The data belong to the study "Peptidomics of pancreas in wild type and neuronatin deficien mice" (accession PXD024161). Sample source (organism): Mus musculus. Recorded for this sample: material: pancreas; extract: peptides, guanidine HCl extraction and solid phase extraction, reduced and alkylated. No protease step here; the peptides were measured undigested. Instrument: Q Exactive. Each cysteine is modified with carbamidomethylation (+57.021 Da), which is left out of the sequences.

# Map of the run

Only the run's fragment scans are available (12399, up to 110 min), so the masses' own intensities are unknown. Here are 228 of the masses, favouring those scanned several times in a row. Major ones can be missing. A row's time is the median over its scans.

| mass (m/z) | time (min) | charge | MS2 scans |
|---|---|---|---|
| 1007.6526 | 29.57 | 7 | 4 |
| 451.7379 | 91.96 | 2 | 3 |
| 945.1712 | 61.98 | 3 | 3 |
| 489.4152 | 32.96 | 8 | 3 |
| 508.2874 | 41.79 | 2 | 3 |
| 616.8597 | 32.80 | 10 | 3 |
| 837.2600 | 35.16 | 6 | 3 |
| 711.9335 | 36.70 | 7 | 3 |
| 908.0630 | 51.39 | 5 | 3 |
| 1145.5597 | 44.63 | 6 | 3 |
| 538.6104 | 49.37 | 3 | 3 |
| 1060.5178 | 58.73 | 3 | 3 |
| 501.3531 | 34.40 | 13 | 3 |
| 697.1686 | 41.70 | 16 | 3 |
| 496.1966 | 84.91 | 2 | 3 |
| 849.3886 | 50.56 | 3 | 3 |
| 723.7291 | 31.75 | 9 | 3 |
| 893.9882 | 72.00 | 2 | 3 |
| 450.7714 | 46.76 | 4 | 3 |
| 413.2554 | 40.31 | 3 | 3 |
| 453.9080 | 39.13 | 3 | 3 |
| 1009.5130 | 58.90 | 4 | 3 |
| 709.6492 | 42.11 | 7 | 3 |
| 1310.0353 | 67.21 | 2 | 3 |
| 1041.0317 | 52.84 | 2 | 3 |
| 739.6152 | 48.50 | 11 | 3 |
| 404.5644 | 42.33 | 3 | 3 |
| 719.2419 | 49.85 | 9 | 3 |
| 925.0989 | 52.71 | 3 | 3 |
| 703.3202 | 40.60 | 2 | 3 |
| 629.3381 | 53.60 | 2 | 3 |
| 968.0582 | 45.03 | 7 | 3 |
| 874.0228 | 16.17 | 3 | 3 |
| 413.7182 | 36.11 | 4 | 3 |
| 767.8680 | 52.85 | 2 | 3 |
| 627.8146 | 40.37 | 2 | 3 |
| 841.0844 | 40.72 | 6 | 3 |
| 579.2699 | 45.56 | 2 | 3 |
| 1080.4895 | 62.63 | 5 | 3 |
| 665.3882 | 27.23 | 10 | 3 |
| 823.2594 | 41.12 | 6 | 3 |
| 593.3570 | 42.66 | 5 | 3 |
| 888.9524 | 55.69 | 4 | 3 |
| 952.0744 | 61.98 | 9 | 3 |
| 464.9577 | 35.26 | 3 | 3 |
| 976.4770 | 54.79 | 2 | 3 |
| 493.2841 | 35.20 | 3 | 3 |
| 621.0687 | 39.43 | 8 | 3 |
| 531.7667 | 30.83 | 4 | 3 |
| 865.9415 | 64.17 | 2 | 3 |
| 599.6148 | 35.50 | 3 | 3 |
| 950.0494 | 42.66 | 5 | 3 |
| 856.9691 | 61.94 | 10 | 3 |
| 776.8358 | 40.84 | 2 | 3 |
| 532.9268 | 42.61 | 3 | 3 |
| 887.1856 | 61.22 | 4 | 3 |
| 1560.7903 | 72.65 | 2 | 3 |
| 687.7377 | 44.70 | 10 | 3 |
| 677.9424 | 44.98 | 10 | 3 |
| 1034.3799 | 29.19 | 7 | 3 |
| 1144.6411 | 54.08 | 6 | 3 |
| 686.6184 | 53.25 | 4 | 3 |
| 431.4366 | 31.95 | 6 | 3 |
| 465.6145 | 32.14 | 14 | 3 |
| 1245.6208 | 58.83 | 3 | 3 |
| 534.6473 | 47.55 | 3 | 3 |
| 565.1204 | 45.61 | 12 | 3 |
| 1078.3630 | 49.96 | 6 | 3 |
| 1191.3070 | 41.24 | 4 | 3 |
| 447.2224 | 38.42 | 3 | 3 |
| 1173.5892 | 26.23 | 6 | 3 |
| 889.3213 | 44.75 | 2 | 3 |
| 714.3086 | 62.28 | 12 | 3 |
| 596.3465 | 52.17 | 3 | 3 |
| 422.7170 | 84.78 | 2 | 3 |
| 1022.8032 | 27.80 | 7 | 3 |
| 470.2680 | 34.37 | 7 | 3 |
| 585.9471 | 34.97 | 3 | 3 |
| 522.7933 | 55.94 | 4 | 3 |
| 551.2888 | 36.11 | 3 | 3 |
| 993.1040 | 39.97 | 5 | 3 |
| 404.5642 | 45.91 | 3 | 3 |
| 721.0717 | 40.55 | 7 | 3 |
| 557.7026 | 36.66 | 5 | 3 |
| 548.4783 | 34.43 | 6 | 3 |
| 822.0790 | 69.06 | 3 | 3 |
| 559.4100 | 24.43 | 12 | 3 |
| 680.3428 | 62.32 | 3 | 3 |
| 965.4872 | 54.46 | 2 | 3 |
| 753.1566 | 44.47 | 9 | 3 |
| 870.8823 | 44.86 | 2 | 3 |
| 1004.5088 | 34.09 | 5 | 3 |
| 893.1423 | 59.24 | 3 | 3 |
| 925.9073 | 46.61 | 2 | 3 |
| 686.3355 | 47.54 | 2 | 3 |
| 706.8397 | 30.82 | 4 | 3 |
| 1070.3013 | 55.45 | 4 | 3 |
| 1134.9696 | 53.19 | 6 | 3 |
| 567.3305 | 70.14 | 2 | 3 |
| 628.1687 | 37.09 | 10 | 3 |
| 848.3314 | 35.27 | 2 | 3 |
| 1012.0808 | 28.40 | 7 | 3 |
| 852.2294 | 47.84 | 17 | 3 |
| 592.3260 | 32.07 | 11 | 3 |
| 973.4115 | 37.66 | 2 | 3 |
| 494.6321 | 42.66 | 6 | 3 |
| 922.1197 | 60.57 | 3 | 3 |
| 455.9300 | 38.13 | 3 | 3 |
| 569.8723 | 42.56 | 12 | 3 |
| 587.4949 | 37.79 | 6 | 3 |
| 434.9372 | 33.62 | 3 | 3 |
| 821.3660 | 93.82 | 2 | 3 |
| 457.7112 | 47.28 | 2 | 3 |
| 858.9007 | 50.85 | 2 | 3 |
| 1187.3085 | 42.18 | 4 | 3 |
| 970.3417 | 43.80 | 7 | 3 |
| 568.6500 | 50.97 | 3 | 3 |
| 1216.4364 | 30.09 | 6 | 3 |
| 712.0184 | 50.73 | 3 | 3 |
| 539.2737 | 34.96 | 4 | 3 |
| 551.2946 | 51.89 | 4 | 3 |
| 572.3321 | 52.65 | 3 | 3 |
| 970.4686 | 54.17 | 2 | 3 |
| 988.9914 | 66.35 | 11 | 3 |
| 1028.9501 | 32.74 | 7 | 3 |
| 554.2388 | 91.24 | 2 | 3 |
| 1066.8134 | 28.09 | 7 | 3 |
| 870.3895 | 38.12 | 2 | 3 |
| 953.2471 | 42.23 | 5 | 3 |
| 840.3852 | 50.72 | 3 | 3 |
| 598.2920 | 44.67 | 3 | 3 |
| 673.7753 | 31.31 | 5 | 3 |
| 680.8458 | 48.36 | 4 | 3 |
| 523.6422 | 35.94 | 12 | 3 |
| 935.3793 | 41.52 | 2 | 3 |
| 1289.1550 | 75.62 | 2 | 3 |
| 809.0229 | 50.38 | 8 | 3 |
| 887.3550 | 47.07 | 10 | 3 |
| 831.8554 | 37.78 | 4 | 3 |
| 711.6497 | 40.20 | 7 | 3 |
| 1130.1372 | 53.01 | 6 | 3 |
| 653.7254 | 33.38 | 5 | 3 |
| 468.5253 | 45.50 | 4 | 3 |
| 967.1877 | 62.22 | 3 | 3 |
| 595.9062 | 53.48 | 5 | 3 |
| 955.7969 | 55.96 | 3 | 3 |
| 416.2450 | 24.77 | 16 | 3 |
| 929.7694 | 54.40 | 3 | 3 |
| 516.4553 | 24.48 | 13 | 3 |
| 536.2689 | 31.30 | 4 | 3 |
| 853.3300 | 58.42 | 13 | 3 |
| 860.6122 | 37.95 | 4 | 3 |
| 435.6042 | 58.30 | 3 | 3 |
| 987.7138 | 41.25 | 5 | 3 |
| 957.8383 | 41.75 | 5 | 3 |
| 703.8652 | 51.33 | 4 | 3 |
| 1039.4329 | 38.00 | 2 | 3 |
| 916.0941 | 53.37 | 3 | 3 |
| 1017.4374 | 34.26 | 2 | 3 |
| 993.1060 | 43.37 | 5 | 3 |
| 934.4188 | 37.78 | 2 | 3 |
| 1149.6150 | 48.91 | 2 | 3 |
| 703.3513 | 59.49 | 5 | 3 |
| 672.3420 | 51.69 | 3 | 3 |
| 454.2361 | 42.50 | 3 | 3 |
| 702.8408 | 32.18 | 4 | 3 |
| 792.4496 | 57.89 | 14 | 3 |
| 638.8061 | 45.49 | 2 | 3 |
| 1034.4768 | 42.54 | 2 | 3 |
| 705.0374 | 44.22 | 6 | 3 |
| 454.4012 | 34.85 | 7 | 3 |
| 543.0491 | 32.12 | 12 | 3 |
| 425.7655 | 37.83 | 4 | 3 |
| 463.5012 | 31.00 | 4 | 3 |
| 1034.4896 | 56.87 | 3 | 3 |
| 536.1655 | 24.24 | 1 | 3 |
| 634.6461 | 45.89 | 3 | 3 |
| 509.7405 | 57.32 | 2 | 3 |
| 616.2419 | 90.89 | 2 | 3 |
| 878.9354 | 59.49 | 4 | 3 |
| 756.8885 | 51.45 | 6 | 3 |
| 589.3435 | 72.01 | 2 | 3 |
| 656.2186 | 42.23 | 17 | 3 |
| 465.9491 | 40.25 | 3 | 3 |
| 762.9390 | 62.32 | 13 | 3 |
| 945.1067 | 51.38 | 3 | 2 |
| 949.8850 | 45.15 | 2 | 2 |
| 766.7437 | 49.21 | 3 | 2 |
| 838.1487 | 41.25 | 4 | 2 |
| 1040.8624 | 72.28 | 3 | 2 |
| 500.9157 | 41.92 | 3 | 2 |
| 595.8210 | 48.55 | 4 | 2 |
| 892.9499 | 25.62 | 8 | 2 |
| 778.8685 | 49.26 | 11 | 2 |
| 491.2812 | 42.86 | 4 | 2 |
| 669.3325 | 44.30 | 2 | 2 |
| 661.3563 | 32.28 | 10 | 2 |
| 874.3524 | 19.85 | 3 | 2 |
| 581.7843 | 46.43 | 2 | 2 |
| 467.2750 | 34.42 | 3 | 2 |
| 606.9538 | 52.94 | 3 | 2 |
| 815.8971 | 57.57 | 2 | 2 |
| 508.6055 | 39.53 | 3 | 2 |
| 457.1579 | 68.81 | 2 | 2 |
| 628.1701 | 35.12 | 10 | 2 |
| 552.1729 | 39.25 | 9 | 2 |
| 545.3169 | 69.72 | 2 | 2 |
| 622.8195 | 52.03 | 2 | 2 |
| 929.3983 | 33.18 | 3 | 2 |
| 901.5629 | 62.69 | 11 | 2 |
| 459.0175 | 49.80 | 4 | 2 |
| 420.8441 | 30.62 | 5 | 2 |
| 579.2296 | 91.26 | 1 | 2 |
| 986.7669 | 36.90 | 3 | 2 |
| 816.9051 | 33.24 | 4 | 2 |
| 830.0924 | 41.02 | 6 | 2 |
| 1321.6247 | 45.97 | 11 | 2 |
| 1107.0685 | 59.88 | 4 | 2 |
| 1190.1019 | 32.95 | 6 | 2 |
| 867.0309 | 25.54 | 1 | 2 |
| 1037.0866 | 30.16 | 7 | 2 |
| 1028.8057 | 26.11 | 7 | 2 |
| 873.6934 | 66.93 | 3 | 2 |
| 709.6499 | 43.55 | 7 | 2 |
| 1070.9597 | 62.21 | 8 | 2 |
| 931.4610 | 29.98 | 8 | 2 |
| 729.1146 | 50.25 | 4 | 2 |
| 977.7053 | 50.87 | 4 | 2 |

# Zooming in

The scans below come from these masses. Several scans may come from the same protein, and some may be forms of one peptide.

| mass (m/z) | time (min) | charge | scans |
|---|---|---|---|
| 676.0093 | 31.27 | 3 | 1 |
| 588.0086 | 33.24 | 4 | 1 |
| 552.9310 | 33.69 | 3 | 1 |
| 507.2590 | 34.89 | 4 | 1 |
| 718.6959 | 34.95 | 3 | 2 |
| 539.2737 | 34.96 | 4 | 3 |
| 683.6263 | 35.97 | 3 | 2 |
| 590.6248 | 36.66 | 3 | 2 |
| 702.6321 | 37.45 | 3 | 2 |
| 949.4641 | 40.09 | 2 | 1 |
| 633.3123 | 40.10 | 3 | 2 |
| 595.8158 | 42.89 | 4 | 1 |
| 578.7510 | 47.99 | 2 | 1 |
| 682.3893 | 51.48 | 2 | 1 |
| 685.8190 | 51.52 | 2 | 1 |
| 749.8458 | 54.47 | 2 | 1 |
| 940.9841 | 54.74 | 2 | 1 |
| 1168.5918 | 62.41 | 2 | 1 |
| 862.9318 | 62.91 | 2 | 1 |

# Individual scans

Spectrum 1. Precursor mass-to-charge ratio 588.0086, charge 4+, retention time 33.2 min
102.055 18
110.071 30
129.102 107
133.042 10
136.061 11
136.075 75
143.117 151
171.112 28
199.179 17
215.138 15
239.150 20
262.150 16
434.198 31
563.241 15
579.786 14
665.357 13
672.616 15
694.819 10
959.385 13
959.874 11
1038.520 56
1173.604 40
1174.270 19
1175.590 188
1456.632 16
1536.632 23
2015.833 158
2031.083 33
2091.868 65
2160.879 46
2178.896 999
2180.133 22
Rank 1: GIYYRCPCERGLTCEGDRS
Estimated confidence: 90%
Runners-up: none
From: Colipase (Clps, Q9CQC2)
Fragment matches:
262.150  y2
434.198  y4
563.241  y5
1536.632  y13
2015.833  y16
672.616  y16³⁺
2178.896  y17
171.112  b2
2160.879  y17-H2O
143.117  a2
215.138  internal-LT
102.055  immonium E
133.042  immonium C(cam)
136.075  immonium Y

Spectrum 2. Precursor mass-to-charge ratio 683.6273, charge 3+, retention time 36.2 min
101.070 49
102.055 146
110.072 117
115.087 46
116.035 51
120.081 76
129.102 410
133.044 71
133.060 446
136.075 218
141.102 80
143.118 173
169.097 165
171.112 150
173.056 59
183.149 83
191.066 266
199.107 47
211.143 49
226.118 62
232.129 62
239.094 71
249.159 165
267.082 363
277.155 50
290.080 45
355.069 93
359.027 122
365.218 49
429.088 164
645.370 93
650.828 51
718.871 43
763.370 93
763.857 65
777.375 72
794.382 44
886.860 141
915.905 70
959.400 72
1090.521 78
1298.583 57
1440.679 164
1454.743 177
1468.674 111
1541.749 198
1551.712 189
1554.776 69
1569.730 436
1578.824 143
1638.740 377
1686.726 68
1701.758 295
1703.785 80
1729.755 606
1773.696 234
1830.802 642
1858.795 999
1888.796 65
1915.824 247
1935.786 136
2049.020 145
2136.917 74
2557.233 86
Rank 1: IYYRCPCERGLTCEGD
Estimated confidence: 99%
Runners-up: none
From: Colipase (Clps, Q9CQC2)
Fragment matches:
191.066  y2
886.860  y14²⁺
1935.786  y15
277.155  b2
1298.583  b9
1468.674  b11
1569.730  b12
1729.755  b13
1858.795  b14
1915.824  b15
116.035  y1-H2O
173.056  y2-H2O
1551.712  b12-H2O
249.159  a2
1440.679  a11
1701.758  a13
1830.802  a14
102.055  immonium E
133.044  immonium C(cam)
136.075  immonium Y

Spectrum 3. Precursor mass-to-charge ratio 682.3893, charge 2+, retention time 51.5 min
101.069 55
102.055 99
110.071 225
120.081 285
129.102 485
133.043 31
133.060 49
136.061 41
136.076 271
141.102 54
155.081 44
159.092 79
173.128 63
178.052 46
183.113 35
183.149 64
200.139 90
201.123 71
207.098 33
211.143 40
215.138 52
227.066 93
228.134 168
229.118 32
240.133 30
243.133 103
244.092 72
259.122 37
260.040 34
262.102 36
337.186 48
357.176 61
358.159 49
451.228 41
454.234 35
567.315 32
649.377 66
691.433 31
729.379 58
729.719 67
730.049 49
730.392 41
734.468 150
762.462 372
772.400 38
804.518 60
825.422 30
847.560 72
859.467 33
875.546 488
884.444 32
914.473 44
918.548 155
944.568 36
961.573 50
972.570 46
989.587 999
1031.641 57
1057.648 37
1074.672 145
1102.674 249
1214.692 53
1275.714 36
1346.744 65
Rank 1: APGPRGLIINLED-(-0.98)
Estimated confidence: 98%
Runners-up: none
From: Colipase (Clps, Q9CQC2)
Fragment matches:
133.060  y1
262.102  y2
649.377  b7
762.462  b8
875.546  b9
989.587  b10
1102.674  b11
244.092  y2-H2O
357.176  y3-H2O
1275.714  y12-NH3
972.570  b10-NH3
1214.692  b12-NH3
141.102  a2
734.468  a8
1074.672  a11
102.055  immonium E

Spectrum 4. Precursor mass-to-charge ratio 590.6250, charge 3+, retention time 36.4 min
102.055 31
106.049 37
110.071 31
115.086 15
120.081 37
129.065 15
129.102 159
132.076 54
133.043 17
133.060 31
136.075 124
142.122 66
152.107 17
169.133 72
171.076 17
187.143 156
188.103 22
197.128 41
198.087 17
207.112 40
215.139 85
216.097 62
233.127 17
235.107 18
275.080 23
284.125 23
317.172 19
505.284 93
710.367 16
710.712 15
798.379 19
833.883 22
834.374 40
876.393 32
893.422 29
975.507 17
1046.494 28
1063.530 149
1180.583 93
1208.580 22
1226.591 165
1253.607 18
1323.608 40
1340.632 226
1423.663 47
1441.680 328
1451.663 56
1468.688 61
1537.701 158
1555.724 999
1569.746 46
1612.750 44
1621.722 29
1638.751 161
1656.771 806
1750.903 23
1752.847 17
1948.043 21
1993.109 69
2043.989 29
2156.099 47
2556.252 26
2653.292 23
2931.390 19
Rank 1: ITNTNYGICLDSRRS
Estimated confidence: 99%
Runners-up: none
From: Colipase (Clps, Q9CQC2)
Fragment matches:
106.049  y1
505.284  y4
893.422  y7
1063.530  y9
1226.591  y10
1340.632  y11
1441.680  y12
1555.724  y13
1656.771  y14
215.139  b2
876.393  y7-NH3
1046.494  y9-NH3
1208.580  y10-H2O
1323.608  y11-NH3
1423.663  y12-H2O
1537.701  y13-H2O
1638.751  y14-H2O
197.128  b2-H2O
187.143  a2
188.103  internal-TN-CO
198.087  internal-TN-H2O
216.097  internal-TN
133.043  immonium C(cam)
136.075  immonium Y

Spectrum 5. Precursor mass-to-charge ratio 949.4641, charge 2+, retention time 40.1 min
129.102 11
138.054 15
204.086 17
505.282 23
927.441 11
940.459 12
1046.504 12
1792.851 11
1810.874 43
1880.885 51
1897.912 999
Rank 1: GAITNTNYGICLDSRRS
Estimated confidence: 60%
Runners-up: anything else - 40%
From: Colipase (Clps, Q9CQC2), if the peptide is right
Fragment matches:
505.282  y4
1792.851  b16
1046.504  y9-NH3
940.459  precursor-H2O²⁺
1897.912  precursor

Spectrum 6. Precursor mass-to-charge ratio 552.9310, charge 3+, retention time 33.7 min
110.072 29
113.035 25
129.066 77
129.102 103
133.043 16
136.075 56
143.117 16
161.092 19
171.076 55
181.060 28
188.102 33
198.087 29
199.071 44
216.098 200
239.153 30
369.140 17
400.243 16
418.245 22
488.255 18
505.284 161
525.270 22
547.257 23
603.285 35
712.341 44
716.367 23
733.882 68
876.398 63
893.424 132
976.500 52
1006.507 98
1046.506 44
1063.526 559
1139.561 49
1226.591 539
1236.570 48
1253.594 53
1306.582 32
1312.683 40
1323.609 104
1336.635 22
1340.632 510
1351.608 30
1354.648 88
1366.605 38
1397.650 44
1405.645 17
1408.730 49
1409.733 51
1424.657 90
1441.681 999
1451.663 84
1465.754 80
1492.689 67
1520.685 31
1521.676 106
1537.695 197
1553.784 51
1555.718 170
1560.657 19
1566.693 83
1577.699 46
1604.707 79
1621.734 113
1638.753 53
Against scan 4, this peptide measures about 113.08 Da lighter. The peaks in common include scan 4's y4, y7, y9, y10, y11, y12 and y13.
Rank 1: TNTNYGICLDSRRS
Estimated confidence: 99%
Runners-up: none
From: Colipase (Clps, Q9CQC2)
Fragment matches:
505.284  y4
893.424  y7
1006.507  y8
1063.526  y9
1226.591  y10
1340.632  y11
1441.681  y12
1555.718  y13
216.098  b2
400.243  y3-H2O
488.255  y4-NH3
603.285  y5-NH3
716.367  y6-NH3
876.398  y7-NH3
1046.506  y9-NH3
1323.609  y11-NH3
1424.657  y12-NH3
712.341  y12-H2O²⁺
198.087  b2-H2O
199.071  b2-NH3
188.102  a2
547.257  precursor-NH3³⁺
133.043  immonium C(cam)
136.075  immonium Y

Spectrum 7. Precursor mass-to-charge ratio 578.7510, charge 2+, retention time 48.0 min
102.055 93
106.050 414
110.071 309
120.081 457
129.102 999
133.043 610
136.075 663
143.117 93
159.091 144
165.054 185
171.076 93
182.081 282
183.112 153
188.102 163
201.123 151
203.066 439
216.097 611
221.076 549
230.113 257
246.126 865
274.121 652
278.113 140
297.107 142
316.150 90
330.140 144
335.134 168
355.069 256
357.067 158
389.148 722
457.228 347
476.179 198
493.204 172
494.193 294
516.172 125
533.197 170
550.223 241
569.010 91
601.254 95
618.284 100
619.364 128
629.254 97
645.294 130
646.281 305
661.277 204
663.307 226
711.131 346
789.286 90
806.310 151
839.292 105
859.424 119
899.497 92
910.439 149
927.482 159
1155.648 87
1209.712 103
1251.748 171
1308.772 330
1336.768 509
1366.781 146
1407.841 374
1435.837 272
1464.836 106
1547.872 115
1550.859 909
Rank 1: NTNYGICLDS
Estimated confidence: 99%
Runners-up: none
From: Colipase (Clps, Q9CQC2)
Fragment matches:
106.050  y1
221.076  y2
494.193  y4
216.097  b2
330.140  b3
493.204  b4
550.223  b5
663.307  b6
203.066  y2-H2O
316.150  y3-H2O
476.179  b4-NH3
533.197  b5-NH3
645.294  b6-H2O
646.281  b6-NH3
806.310  b7-NH3
188.102  a2
335.134  internal-NYG
389.148  internal-CLD
133.043  immonium C(cam)
136.075  immonium Y

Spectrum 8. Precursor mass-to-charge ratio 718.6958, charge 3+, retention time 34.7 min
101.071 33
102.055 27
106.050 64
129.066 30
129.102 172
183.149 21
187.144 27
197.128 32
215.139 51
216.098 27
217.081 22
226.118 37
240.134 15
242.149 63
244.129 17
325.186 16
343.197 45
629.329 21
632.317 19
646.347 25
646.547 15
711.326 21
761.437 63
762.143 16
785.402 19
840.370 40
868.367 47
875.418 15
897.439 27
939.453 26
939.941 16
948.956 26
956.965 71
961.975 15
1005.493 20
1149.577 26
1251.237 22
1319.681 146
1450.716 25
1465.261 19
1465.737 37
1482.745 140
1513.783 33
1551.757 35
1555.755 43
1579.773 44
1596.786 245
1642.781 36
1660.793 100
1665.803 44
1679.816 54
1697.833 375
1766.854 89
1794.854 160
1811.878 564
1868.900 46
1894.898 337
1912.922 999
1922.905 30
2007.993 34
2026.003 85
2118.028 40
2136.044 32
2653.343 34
Rank 1: GAITNTNYGICLDSRRSKQ
Estimated confidence: 99%
Runners-up: none
From: Colipase (Clps, Q9CQC2)
Fragment matches:
761.437  y6
1149.577  y9
1319.681  y11
1482.745  y12
1596.786  y13
1697.833  y14
1811.878  y15
1912.922  y16
956.965  y16²⁺
2026.003  y17
129.066  b2
242.149  b3
343.197  b4
1005.493  b10
2007.993  b18
1579.773  y13-NH3
1679.816  y14-H2O
1794.854  y15-NH3
897.439  y15-H2O²⁺
1894.898  y16-H2O
325.186  b4-H2O
101.071  a2
187.144  internal-IT-CO
197.128  internal-IT-H2O
215.139  internal-IT
216.098  internal-TN

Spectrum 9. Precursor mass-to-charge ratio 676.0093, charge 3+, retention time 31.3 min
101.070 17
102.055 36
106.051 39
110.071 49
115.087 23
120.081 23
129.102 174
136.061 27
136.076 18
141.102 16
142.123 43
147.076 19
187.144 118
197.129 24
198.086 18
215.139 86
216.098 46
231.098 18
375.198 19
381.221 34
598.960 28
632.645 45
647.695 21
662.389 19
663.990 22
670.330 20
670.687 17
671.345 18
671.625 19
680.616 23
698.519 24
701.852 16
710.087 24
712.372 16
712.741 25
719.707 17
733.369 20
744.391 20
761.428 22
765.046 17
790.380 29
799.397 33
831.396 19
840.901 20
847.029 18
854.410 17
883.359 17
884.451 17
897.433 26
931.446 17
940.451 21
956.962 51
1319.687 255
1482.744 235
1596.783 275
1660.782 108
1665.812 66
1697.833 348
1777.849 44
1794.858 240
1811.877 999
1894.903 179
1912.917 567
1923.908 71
Against scan 8, this peptide measures about 128.06 Da lighter. Shared peaks include that scan's y11, y12, y13, y14, y15, y16 and y16²⁺. Moved by the same mass: scan 8's b4 to 215.139 (b2 here).
Rank 1: ITNTNYGICLDSRRSKQ
Estimated confidence: 99%
Runners-up: none
From: Colipase (Clps, Q9CQC2)
Fragment matches:
147.076  y1
381.221  y6²⁺
1319.687  y11
1482.744  y12
1596.783  y13
1697.833  y14
1811.877  y15
1912.917  y16
956.962  y16²⁺
215.139  b2
733.369  y12-NH3²⁺
790.380  y13-NH3²⁺
840.901  y14-NH3²⁺
1794.858  y15-NH3
897.433  y15-H2O²⁺
1894.903  y16-H2O
197.129  b2-H2O
187.144  a2
670.330  precursor-NH3³⁺
198.086  internal-TN-H2O
216.098  internal-TN
101.070  immonium Q
136.076  immonium Y

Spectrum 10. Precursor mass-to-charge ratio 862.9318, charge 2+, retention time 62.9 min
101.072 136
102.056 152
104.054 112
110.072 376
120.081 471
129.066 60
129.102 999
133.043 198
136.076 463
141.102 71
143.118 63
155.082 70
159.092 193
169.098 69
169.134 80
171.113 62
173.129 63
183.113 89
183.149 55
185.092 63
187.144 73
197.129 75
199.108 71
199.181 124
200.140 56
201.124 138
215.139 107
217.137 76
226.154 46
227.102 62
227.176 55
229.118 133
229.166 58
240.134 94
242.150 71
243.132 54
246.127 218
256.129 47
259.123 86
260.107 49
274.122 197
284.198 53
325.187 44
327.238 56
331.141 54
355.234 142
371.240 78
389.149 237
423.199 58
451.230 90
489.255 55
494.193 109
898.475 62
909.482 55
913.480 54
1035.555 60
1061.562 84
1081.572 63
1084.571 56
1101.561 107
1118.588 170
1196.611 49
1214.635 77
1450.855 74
Against scan 7, the neutral mass is about 568.36 Da heavier. Shared peaks include that scan's y4. Moved by the same mass: that scan's b4 to 1061.562 (b10 here), b5 to 1118.588 (b11 here).
Rank 1: IIGAITNTNYGICLDS
Estimated confidence: 90%
Runners-up: none
From: Colipase (Clps, Q9CQC2)
Fragment matches:
494.193  y4
227.176  b2
284.198  b3
355.234  b4
1061.562  b10
1118.588  b11
1101.561  b11-NH3
1214.635  b12-NH3
199.181  a2
327.238  a4
133.043  immonium C(cam)
136.076  immonium Y

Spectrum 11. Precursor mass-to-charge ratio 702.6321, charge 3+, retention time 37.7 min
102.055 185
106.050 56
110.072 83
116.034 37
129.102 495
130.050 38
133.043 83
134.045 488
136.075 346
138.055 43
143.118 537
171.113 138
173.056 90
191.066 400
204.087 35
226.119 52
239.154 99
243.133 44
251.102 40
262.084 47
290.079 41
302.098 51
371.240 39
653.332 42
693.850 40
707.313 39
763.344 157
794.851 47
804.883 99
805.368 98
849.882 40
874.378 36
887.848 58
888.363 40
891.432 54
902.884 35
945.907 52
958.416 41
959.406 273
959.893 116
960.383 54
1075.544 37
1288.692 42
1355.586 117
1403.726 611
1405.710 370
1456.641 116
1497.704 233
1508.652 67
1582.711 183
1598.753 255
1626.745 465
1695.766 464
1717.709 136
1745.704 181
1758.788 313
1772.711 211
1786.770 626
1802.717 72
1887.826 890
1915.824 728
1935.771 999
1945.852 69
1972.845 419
Relative to scan 2, this peptide measures about 57.01 Da heavier. Recurring here: that scan's y2 and y15. Shifted by that mass: scan 2's b9 to 1355.586 (b10 here), b12 to 1626.745 (b13 here), b13 to 1786.770 (b14 here), b14 to 1915.824 (b15 here), b15 to 1972.845 (b16 here).
Rank 1: GIYYRCPCERGLTCEGD
Estimated confidence: 99%
Runners-up: none
From: Colipase (Clps, Q9CQC2)
Fragment matches:
134.045  y1
191.066  y2
1772.711  y14
1935.771  y15
171.113  b2
653.332  b5
1355.586  b10
763.344  b12²⁺
1626.745  b13
1786.770  b14
1915.824  b15
958.416  b15²⁺
1972.845  b16
116.034  y1-H2O
173.056  y2-H2O
302.098  y3-H2O
805.368  b13-NH3²⁺
143.118  a2
1598.753  a13
1758.788  a14
1887.826  a15
262.084  internal-TC
290.079  internal-CE
102.055  immonium E
133.043  immonium C(cam)
136.075  immonium Y

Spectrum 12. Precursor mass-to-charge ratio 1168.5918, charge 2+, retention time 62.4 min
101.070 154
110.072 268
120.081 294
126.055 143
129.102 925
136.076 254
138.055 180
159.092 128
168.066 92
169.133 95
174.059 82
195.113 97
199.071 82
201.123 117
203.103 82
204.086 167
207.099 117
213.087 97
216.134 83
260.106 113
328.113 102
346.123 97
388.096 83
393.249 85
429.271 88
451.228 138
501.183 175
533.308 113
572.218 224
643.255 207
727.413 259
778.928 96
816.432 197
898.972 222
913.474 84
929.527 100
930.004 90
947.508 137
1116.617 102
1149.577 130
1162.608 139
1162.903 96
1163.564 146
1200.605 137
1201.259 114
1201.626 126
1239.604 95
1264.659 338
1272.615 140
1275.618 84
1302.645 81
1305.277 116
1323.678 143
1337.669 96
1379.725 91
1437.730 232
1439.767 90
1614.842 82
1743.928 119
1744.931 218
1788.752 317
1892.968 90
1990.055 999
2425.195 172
Rank 1: (+42.01)-SSEPPPPPLQPPTHQTSVGLLD
Estimated confidence: 60%
Runners-up: anything else - 40%
From: Calcium-regulated heat stable protein 1 (Carhsp1, Q9CR86), if the peptide is right
Fragment matches:
1264.659  y12
898.972  y17²⁺
947.508  y18²⁺
346.123  b3
1149.577  y11-H2O
199.071  b2-H2O
328.113  b3-H2O
101.070  immonium Q
110.072  immonium H

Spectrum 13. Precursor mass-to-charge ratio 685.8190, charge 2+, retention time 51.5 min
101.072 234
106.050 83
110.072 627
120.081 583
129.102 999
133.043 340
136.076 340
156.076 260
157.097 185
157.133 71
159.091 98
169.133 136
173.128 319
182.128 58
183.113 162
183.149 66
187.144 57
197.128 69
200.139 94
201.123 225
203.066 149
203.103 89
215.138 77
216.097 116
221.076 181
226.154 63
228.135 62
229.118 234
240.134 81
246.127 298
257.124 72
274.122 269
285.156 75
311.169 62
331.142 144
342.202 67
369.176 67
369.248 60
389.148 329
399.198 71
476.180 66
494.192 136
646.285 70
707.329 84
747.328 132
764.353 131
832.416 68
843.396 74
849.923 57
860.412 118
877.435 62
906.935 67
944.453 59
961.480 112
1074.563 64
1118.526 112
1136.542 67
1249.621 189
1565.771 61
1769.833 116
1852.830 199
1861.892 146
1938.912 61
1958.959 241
Relative to scan 7, this peptide measures about 214.14 Da heavier. Shared peaks include scan 7's y1, y2 and y4. Moved by the same mass: scan 7's b4 to 707.329 (b6 here), b5 to 764.353 (b7 here), b6 to 877.435 (b8 here).
Rank 1: ITNTNYGICLDS
Estimated confidence: 99%
Runners-up: none
From: Colipase (Clps, Q9CQC2)
Fragment matches:
106.050  y1
221.076  y2
494.192  y4
215.138  b2
707.329  b6
764.353  b7
877.435  b8
203.066  y2-H2O
476.180  y4-H2O
646.285  y6-H2O
197.128  b2-H2O
311.169  b3-H2O
747.328  b7-NH3
860.412  b8-NH3
187.144  a2
133.043  immonium C(cam)
136.076  immonium Y

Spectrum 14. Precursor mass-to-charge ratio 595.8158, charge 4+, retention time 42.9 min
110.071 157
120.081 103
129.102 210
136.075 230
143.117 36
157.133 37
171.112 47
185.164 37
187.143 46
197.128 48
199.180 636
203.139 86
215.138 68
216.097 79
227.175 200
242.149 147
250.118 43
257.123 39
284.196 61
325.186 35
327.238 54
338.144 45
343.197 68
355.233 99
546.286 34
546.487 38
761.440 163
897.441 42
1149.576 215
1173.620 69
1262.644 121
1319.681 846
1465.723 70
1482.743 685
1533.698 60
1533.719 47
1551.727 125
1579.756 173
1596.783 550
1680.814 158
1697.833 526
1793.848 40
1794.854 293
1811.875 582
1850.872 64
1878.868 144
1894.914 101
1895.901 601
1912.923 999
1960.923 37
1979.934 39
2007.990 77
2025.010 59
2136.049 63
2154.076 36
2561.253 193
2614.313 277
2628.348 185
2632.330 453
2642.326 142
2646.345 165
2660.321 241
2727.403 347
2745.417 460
Relative to scan 8, this peptide measures about 226.17 Da heavier. Shared peaks include scan 8's y6, y9, y11, y12, y13, y14, y15 and y16. Shifted by that mass: scan 8's b2 to 355.233 (b4 here).
Rank 1: IIGAITNTNYGICLDSRRSKQ
Estimated confidence: 99%
Runners-up: none
From: Colipase (Clps, Q9CQC2)
Fragment matches:
761.440  y6
1149.576  y9
1319.681  y11
1482.743  y12
1596.783  y13
1697.833  y14
1811.875  y15
1912.923  y16
2154.076  y19
227.175  b2
284.196  b3
355.233  b4
1465.723  y12-NH3
1579.756  y13-NH3
1680.814  y14-NH3
1794.854  y15-NH3
897.441  y15-H2O²⁺
1894.914  y16-H2O
1895.901  y16-NH3
2007.990  y17-H2O
2136.049  y19-H2O
199.180  a2
327.238  a4
143.117  internal-IG-CO
171.112  internal-IG
187.143  internal-IT-CO
197.128  internal-IT-H2O
215.138  internal-IT
216.097  internal-TN
242.149  internal-IGA
343.197  internal-GAIT
136.075  immonium Y

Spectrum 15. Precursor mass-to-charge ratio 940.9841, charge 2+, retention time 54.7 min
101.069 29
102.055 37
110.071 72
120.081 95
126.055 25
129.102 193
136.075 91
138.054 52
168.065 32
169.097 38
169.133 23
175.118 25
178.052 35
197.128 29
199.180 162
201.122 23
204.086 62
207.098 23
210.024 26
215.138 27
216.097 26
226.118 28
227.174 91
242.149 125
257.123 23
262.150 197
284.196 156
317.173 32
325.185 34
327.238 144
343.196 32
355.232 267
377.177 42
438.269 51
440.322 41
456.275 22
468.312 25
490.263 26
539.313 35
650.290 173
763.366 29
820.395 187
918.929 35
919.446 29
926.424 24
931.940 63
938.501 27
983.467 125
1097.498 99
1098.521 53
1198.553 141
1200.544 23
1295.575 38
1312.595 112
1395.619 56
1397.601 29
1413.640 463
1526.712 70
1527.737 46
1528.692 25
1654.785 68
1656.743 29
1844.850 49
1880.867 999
Compared with scan 10, the neutral mass is about 156.10 Da heavier. Shared peaks include that scan's b2, b3 and b4. Moved by the same mass: that scan's y4 to 650.290 (y5 here).
Rank 1: IIGAITNTNYGICLDSR
Estimated confidence: 99%
Runners-up: none
From: Colipase (Clps, Q9CQC2)
Fragment matches:
175.118  y1
262.150  y2
377.177  y3
490.263  y4
650.290  y5
763.366  y6
820.395  y7
983.467  y8
1097.498  y9
1198.553  y10
1312.595  y11
1413.640  y12
1526.712  y13
1654.785  y15
227.174  b2
284.196  b3
355.232  b4
468.312  b5
1295.575  y11-NH3
1395.619  y12-H2O
199.180  a2
327.238  a4
440.322  a5
197.128  internal-IT-H2O
215.138  internal-IT
216.097  internal-TN
242.149  internal-IGA
343.196  internal-GAIT
136.075  immonium Y

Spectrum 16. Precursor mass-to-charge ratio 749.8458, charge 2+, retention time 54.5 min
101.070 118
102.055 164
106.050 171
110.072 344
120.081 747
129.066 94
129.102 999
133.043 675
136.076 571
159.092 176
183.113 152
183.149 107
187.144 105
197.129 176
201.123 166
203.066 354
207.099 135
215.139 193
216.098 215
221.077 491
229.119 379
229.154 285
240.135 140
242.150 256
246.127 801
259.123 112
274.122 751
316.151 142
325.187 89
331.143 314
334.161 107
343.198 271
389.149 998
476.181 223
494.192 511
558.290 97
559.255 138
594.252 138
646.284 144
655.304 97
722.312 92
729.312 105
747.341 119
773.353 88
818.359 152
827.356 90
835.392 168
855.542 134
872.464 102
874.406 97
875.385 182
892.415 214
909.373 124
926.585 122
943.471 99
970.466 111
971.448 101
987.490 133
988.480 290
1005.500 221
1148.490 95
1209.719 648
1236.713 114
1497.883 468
Compared with scan 13, the neutral mass is about 128.05 Da heavier. Recurring here: scan 13's y1, y2 and y4. Shifted by that mass: that scan's b2 to 343.198 (b4 here), b6 to 835.392 (b8 here), b7 to 892.415 (b9 here), b8 to 1005.500 (b10 here).
Rank 1: GAITNTNYGICLDS
Estimated confidence: 99%
Runners-up: none
From: Colipase (Clps, Q9CQC2)
Fragment matches:
106.050  y1
221.077  y2
334.161  y3
494.192  y4
827.356  y7
129.066  b2
242.150  b3
343.198  b4
558.290  b6
835.392  b8
892.415  b9
1005.500  b10
203.066  y2-H2O
316.151  y3-H2O
476.181  y4-H2O
646.284  y6-H2O
325.187  b4-H2O
655.304  b7-NH3
874.406  b9-H2O
875.385  b9-NH3
987.490  b10-H2O
988.480  b10-NH3
101.070  a2
331.143  internal-GIC
389.149  internal-CLD
133.043  immonium C(cam)
136.076  immonium Y

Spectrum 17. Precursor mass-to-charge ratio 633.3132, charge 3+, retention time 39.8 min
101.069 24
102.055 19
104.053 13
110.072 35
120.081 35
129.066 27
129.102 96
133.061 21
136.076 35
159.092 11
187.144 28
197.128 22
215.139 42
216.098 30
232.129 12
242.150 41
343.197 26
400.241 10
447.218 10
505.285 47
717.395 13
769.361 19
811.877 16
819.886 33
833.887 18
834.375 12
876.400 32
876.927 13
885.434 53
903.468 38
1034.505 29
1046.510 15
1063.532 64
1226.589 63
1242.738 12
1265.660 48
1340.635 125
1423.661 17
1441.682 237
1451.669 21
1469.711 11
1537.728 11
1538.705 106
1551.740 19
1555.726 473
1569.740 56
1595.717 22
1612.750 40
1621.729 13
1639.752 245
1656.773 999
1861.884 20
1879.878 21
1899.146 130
Relative to scan 4, this peptide measures about 128.06 Da heavier. The peaks in common include that scan's y4, y9, y10, y11, y12, y13 and y14. Moved by the same mass: that scan's b2 to 343.197 (b4 here).
Rank 1: GAITNTNYGICLDSRRS
Estimated confidence: 99%
Runners-up: none
From: Colipase (Clps, Q9CQC2)
Fragment matches:
505.285  y4
447.218  y7²⁺
1063.532  y9
1226.589  y10
1340.635  y11
1441.682  y12
1555.726  y13
1656.773  y14
885.434  y15²⁺
129.066  b2
242.150  b3
343.197  b4
400.241  y3-H2O
876.400  y7-NH3
1046.510  y9-NH3
1423.661  y12-H2O
1537.728  y13-H2O
1538.705  y13-NH3
769.361  y13-H2O²⁺
1639.752  y14-NH3
819.886  y14-H2O²⁺
876.927  y15-NH3²⁺
187.144  internal-IT-CO
197.128  internal-IT-H2O
215.139  internal-IT
216.098  internal-TN
136.076  immonium Y

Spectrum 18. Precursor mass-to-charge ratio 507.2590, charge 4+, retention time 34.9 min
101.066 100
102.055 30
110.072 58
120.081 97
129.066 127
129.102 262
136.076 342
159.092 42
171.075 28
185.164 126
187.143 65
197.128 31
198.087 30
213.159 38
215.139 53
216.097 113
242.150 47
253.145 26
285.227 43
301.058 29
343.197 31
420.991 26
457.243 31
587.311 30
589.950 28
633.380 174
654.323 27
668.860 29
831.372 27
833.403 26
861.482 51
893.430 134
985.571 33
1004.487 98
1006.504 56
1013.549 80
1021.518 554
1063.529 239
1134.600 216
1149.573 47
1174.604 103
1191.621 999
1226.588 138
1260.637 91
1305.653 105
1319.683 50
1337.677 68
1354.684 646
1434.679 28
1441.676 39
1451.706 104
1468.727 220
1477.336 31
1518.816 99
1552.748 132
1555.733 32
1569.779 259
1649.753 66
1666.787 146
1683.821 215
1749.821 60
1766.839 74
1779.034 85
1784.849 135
Relative to scan 8, this peptide measures about 128.06 Da lighter. The peaks in common include scan 8's b2, b3 and b4. Shifted by that mass: scan 8's y6 to 633.380 (y5 here), y9 to 1021.518 (y8 here), y11 to 1191.621 (y10 here), y12 to 1354.684 (y11 here), y13 to 1468.727 (y12 here).
Rank 1: GAITNTNYGICLDSRRSK
Estimated confidence: 99%
Runners-up: none
From: Colipase (Clps, Q9CQC2)
Fragment matches:
633.380  y5
861.482  y7
1021.518  y8
1134.600  y9
1191.621  y10
1354.684  y11
1468.727  y12
1569.779  y13
1683.821  y14
1784.849  y15
129.066  b2
242.150  b3
343.197  b4
457.243  b5
129.102  y1-H2O
1004.487  y8-NH3
1174.604  y10-NH3
587.311  y10-H2O²⁺
1451.706  y12-NH3
1552.748  y13-NH3
1666.787  y14-NH3
833.403  y14-H2O²⁺
1766.839  y15-H2O
654.323  b7-H2O
187.143  internal-IT-CO
197.128  internal-IT-H2O
198.087  internal-TN-H2O
215.139  internal-IT
216.097  internal-TN
136.076  immonium Y

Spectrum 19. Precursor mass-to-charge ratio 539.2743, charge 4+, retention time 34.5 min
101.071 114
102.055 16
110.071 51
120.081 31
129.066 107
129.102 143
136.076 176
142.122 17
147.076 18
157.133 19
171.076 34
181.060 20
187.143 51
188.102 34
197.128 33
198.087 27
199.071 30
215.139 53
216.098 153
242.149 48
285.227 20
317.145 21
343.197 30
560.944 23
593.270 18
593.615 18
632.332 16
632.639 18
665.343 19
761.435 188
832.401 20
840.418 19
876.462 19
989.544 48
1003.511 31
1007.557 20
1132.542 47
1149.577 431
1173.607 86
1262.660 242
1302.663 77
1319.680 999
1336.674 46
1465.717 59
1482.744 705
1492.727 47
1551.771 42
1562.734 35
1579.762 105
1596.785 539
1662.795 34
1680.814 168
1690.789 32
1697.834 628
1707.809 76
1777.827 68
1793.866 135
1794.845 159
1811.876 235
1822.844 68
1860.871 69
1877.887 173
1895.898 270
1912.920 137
The same neutral mass as scan 8, in a different charge state and at about the same time. The peaks in common include that scan's y6, y9, y11, y12, y13, y14, y15 and y16.
Rank 1: GAITNTNYGICLDSRRSKQ
Estimated confidence: 99%
Runners-up: none
From: Colipase (Clps, Q9CQC2)
Fragment matches:
147.076  y1
761.435  y6
876.462  y7
989.544  y8
1149.577  y9
1262.660  y10
1319.680  y11
1482.744  y12
1596.785  y13
1697.834  y14
1811.876  y15
1912.920  y16
129.066  b2
242.149  b3
343.197  b4
1132.542  y9-NH3
1302.663  y11-NH3
1465.717  y12-NH3
1579.762  y13-NH3
1680.814  y14-NH3
840.418  y14-H2O²⁺
1793.866  y15-H2O
1794.845  y15-NH3
1895.898  y16-NH3
101.071  a2
187.143  internal-IT-CO
188.102  internal-TN-CO
197.128  internal-IT-H2O
198.087  internal-TN-H2O
215.139  internal-IT
216.098  internal-TN
317.145  internal-TNT
136.076  immonium Y

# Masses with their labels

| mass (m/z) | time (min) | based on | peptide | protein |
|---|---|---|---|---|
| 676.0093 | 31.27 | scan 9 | ITNTNYGICLDSRRSKQ | Clps |
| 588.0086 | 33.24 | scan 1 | GIYYRCPCERGLTCEGDRS | Clps |
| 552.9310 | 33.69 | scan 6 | TNTNYGICLDSRRS | Clps |
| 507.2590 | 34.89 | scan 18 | GAITNTNYGICLDSRRSK | Clps |
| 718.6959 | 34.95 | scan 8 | GAITNTNYGICLDSRRSKQ | Clps |
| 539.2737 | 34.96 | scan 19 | GAITNTNYGICLDSRRSKQ | Clps |
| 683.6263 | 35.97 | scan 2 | IYYRCPCERGLTCEGD | Clps |
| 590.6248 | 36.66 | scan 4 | ITNTNYGICLDSRRS | Clps |
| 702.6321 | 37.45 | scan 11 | GIYYRCPCERGLTCEGD | Clps |
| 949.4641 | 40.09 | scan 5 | GAITNTNYGICLDSRRS (uncertain) | Clps, if the peptide is right |
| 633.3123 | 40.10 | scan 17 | GAITNTNYGICLDSRRS | Clps |
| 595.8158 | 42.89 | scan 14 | IIGAITNTNYGICLDSRRSKQ | Clps |
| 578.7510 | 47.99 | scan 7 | NTNYGICLDS | Clps |
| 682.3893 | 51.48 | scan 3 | APGPRGLIINLED-(-0.98) | Clps |
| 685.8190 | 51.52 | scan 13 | ITNTNYGICLDS | Clps |
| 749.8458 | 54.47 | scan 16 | GAITNTNYGICLDS | Clps |
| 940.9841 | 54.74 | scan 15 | IIGAITNTNYGICLDSR | Clps |
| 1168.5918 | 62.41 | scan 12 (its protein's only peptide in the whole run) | (+42.01)-SSEPPPPPLQPPTHQTSVGLLD (uncertain) | Carhsp1, if the peptide is right (rests on one peptide) |
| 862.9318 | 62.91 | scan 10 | IIGAITNTNYGICLDS | Clps |

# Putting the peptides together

- Scans 1, 2, 3, 4, 6, 7, 8, 9, 10, 11, 13, 14, 15, 16, 17, 18 and 19: 16 peptides of Colipase (Clps, Q9CQC2). These scans cover residues 19-31 and 74-113 of its 113 residues. Scan 5 may belong here too.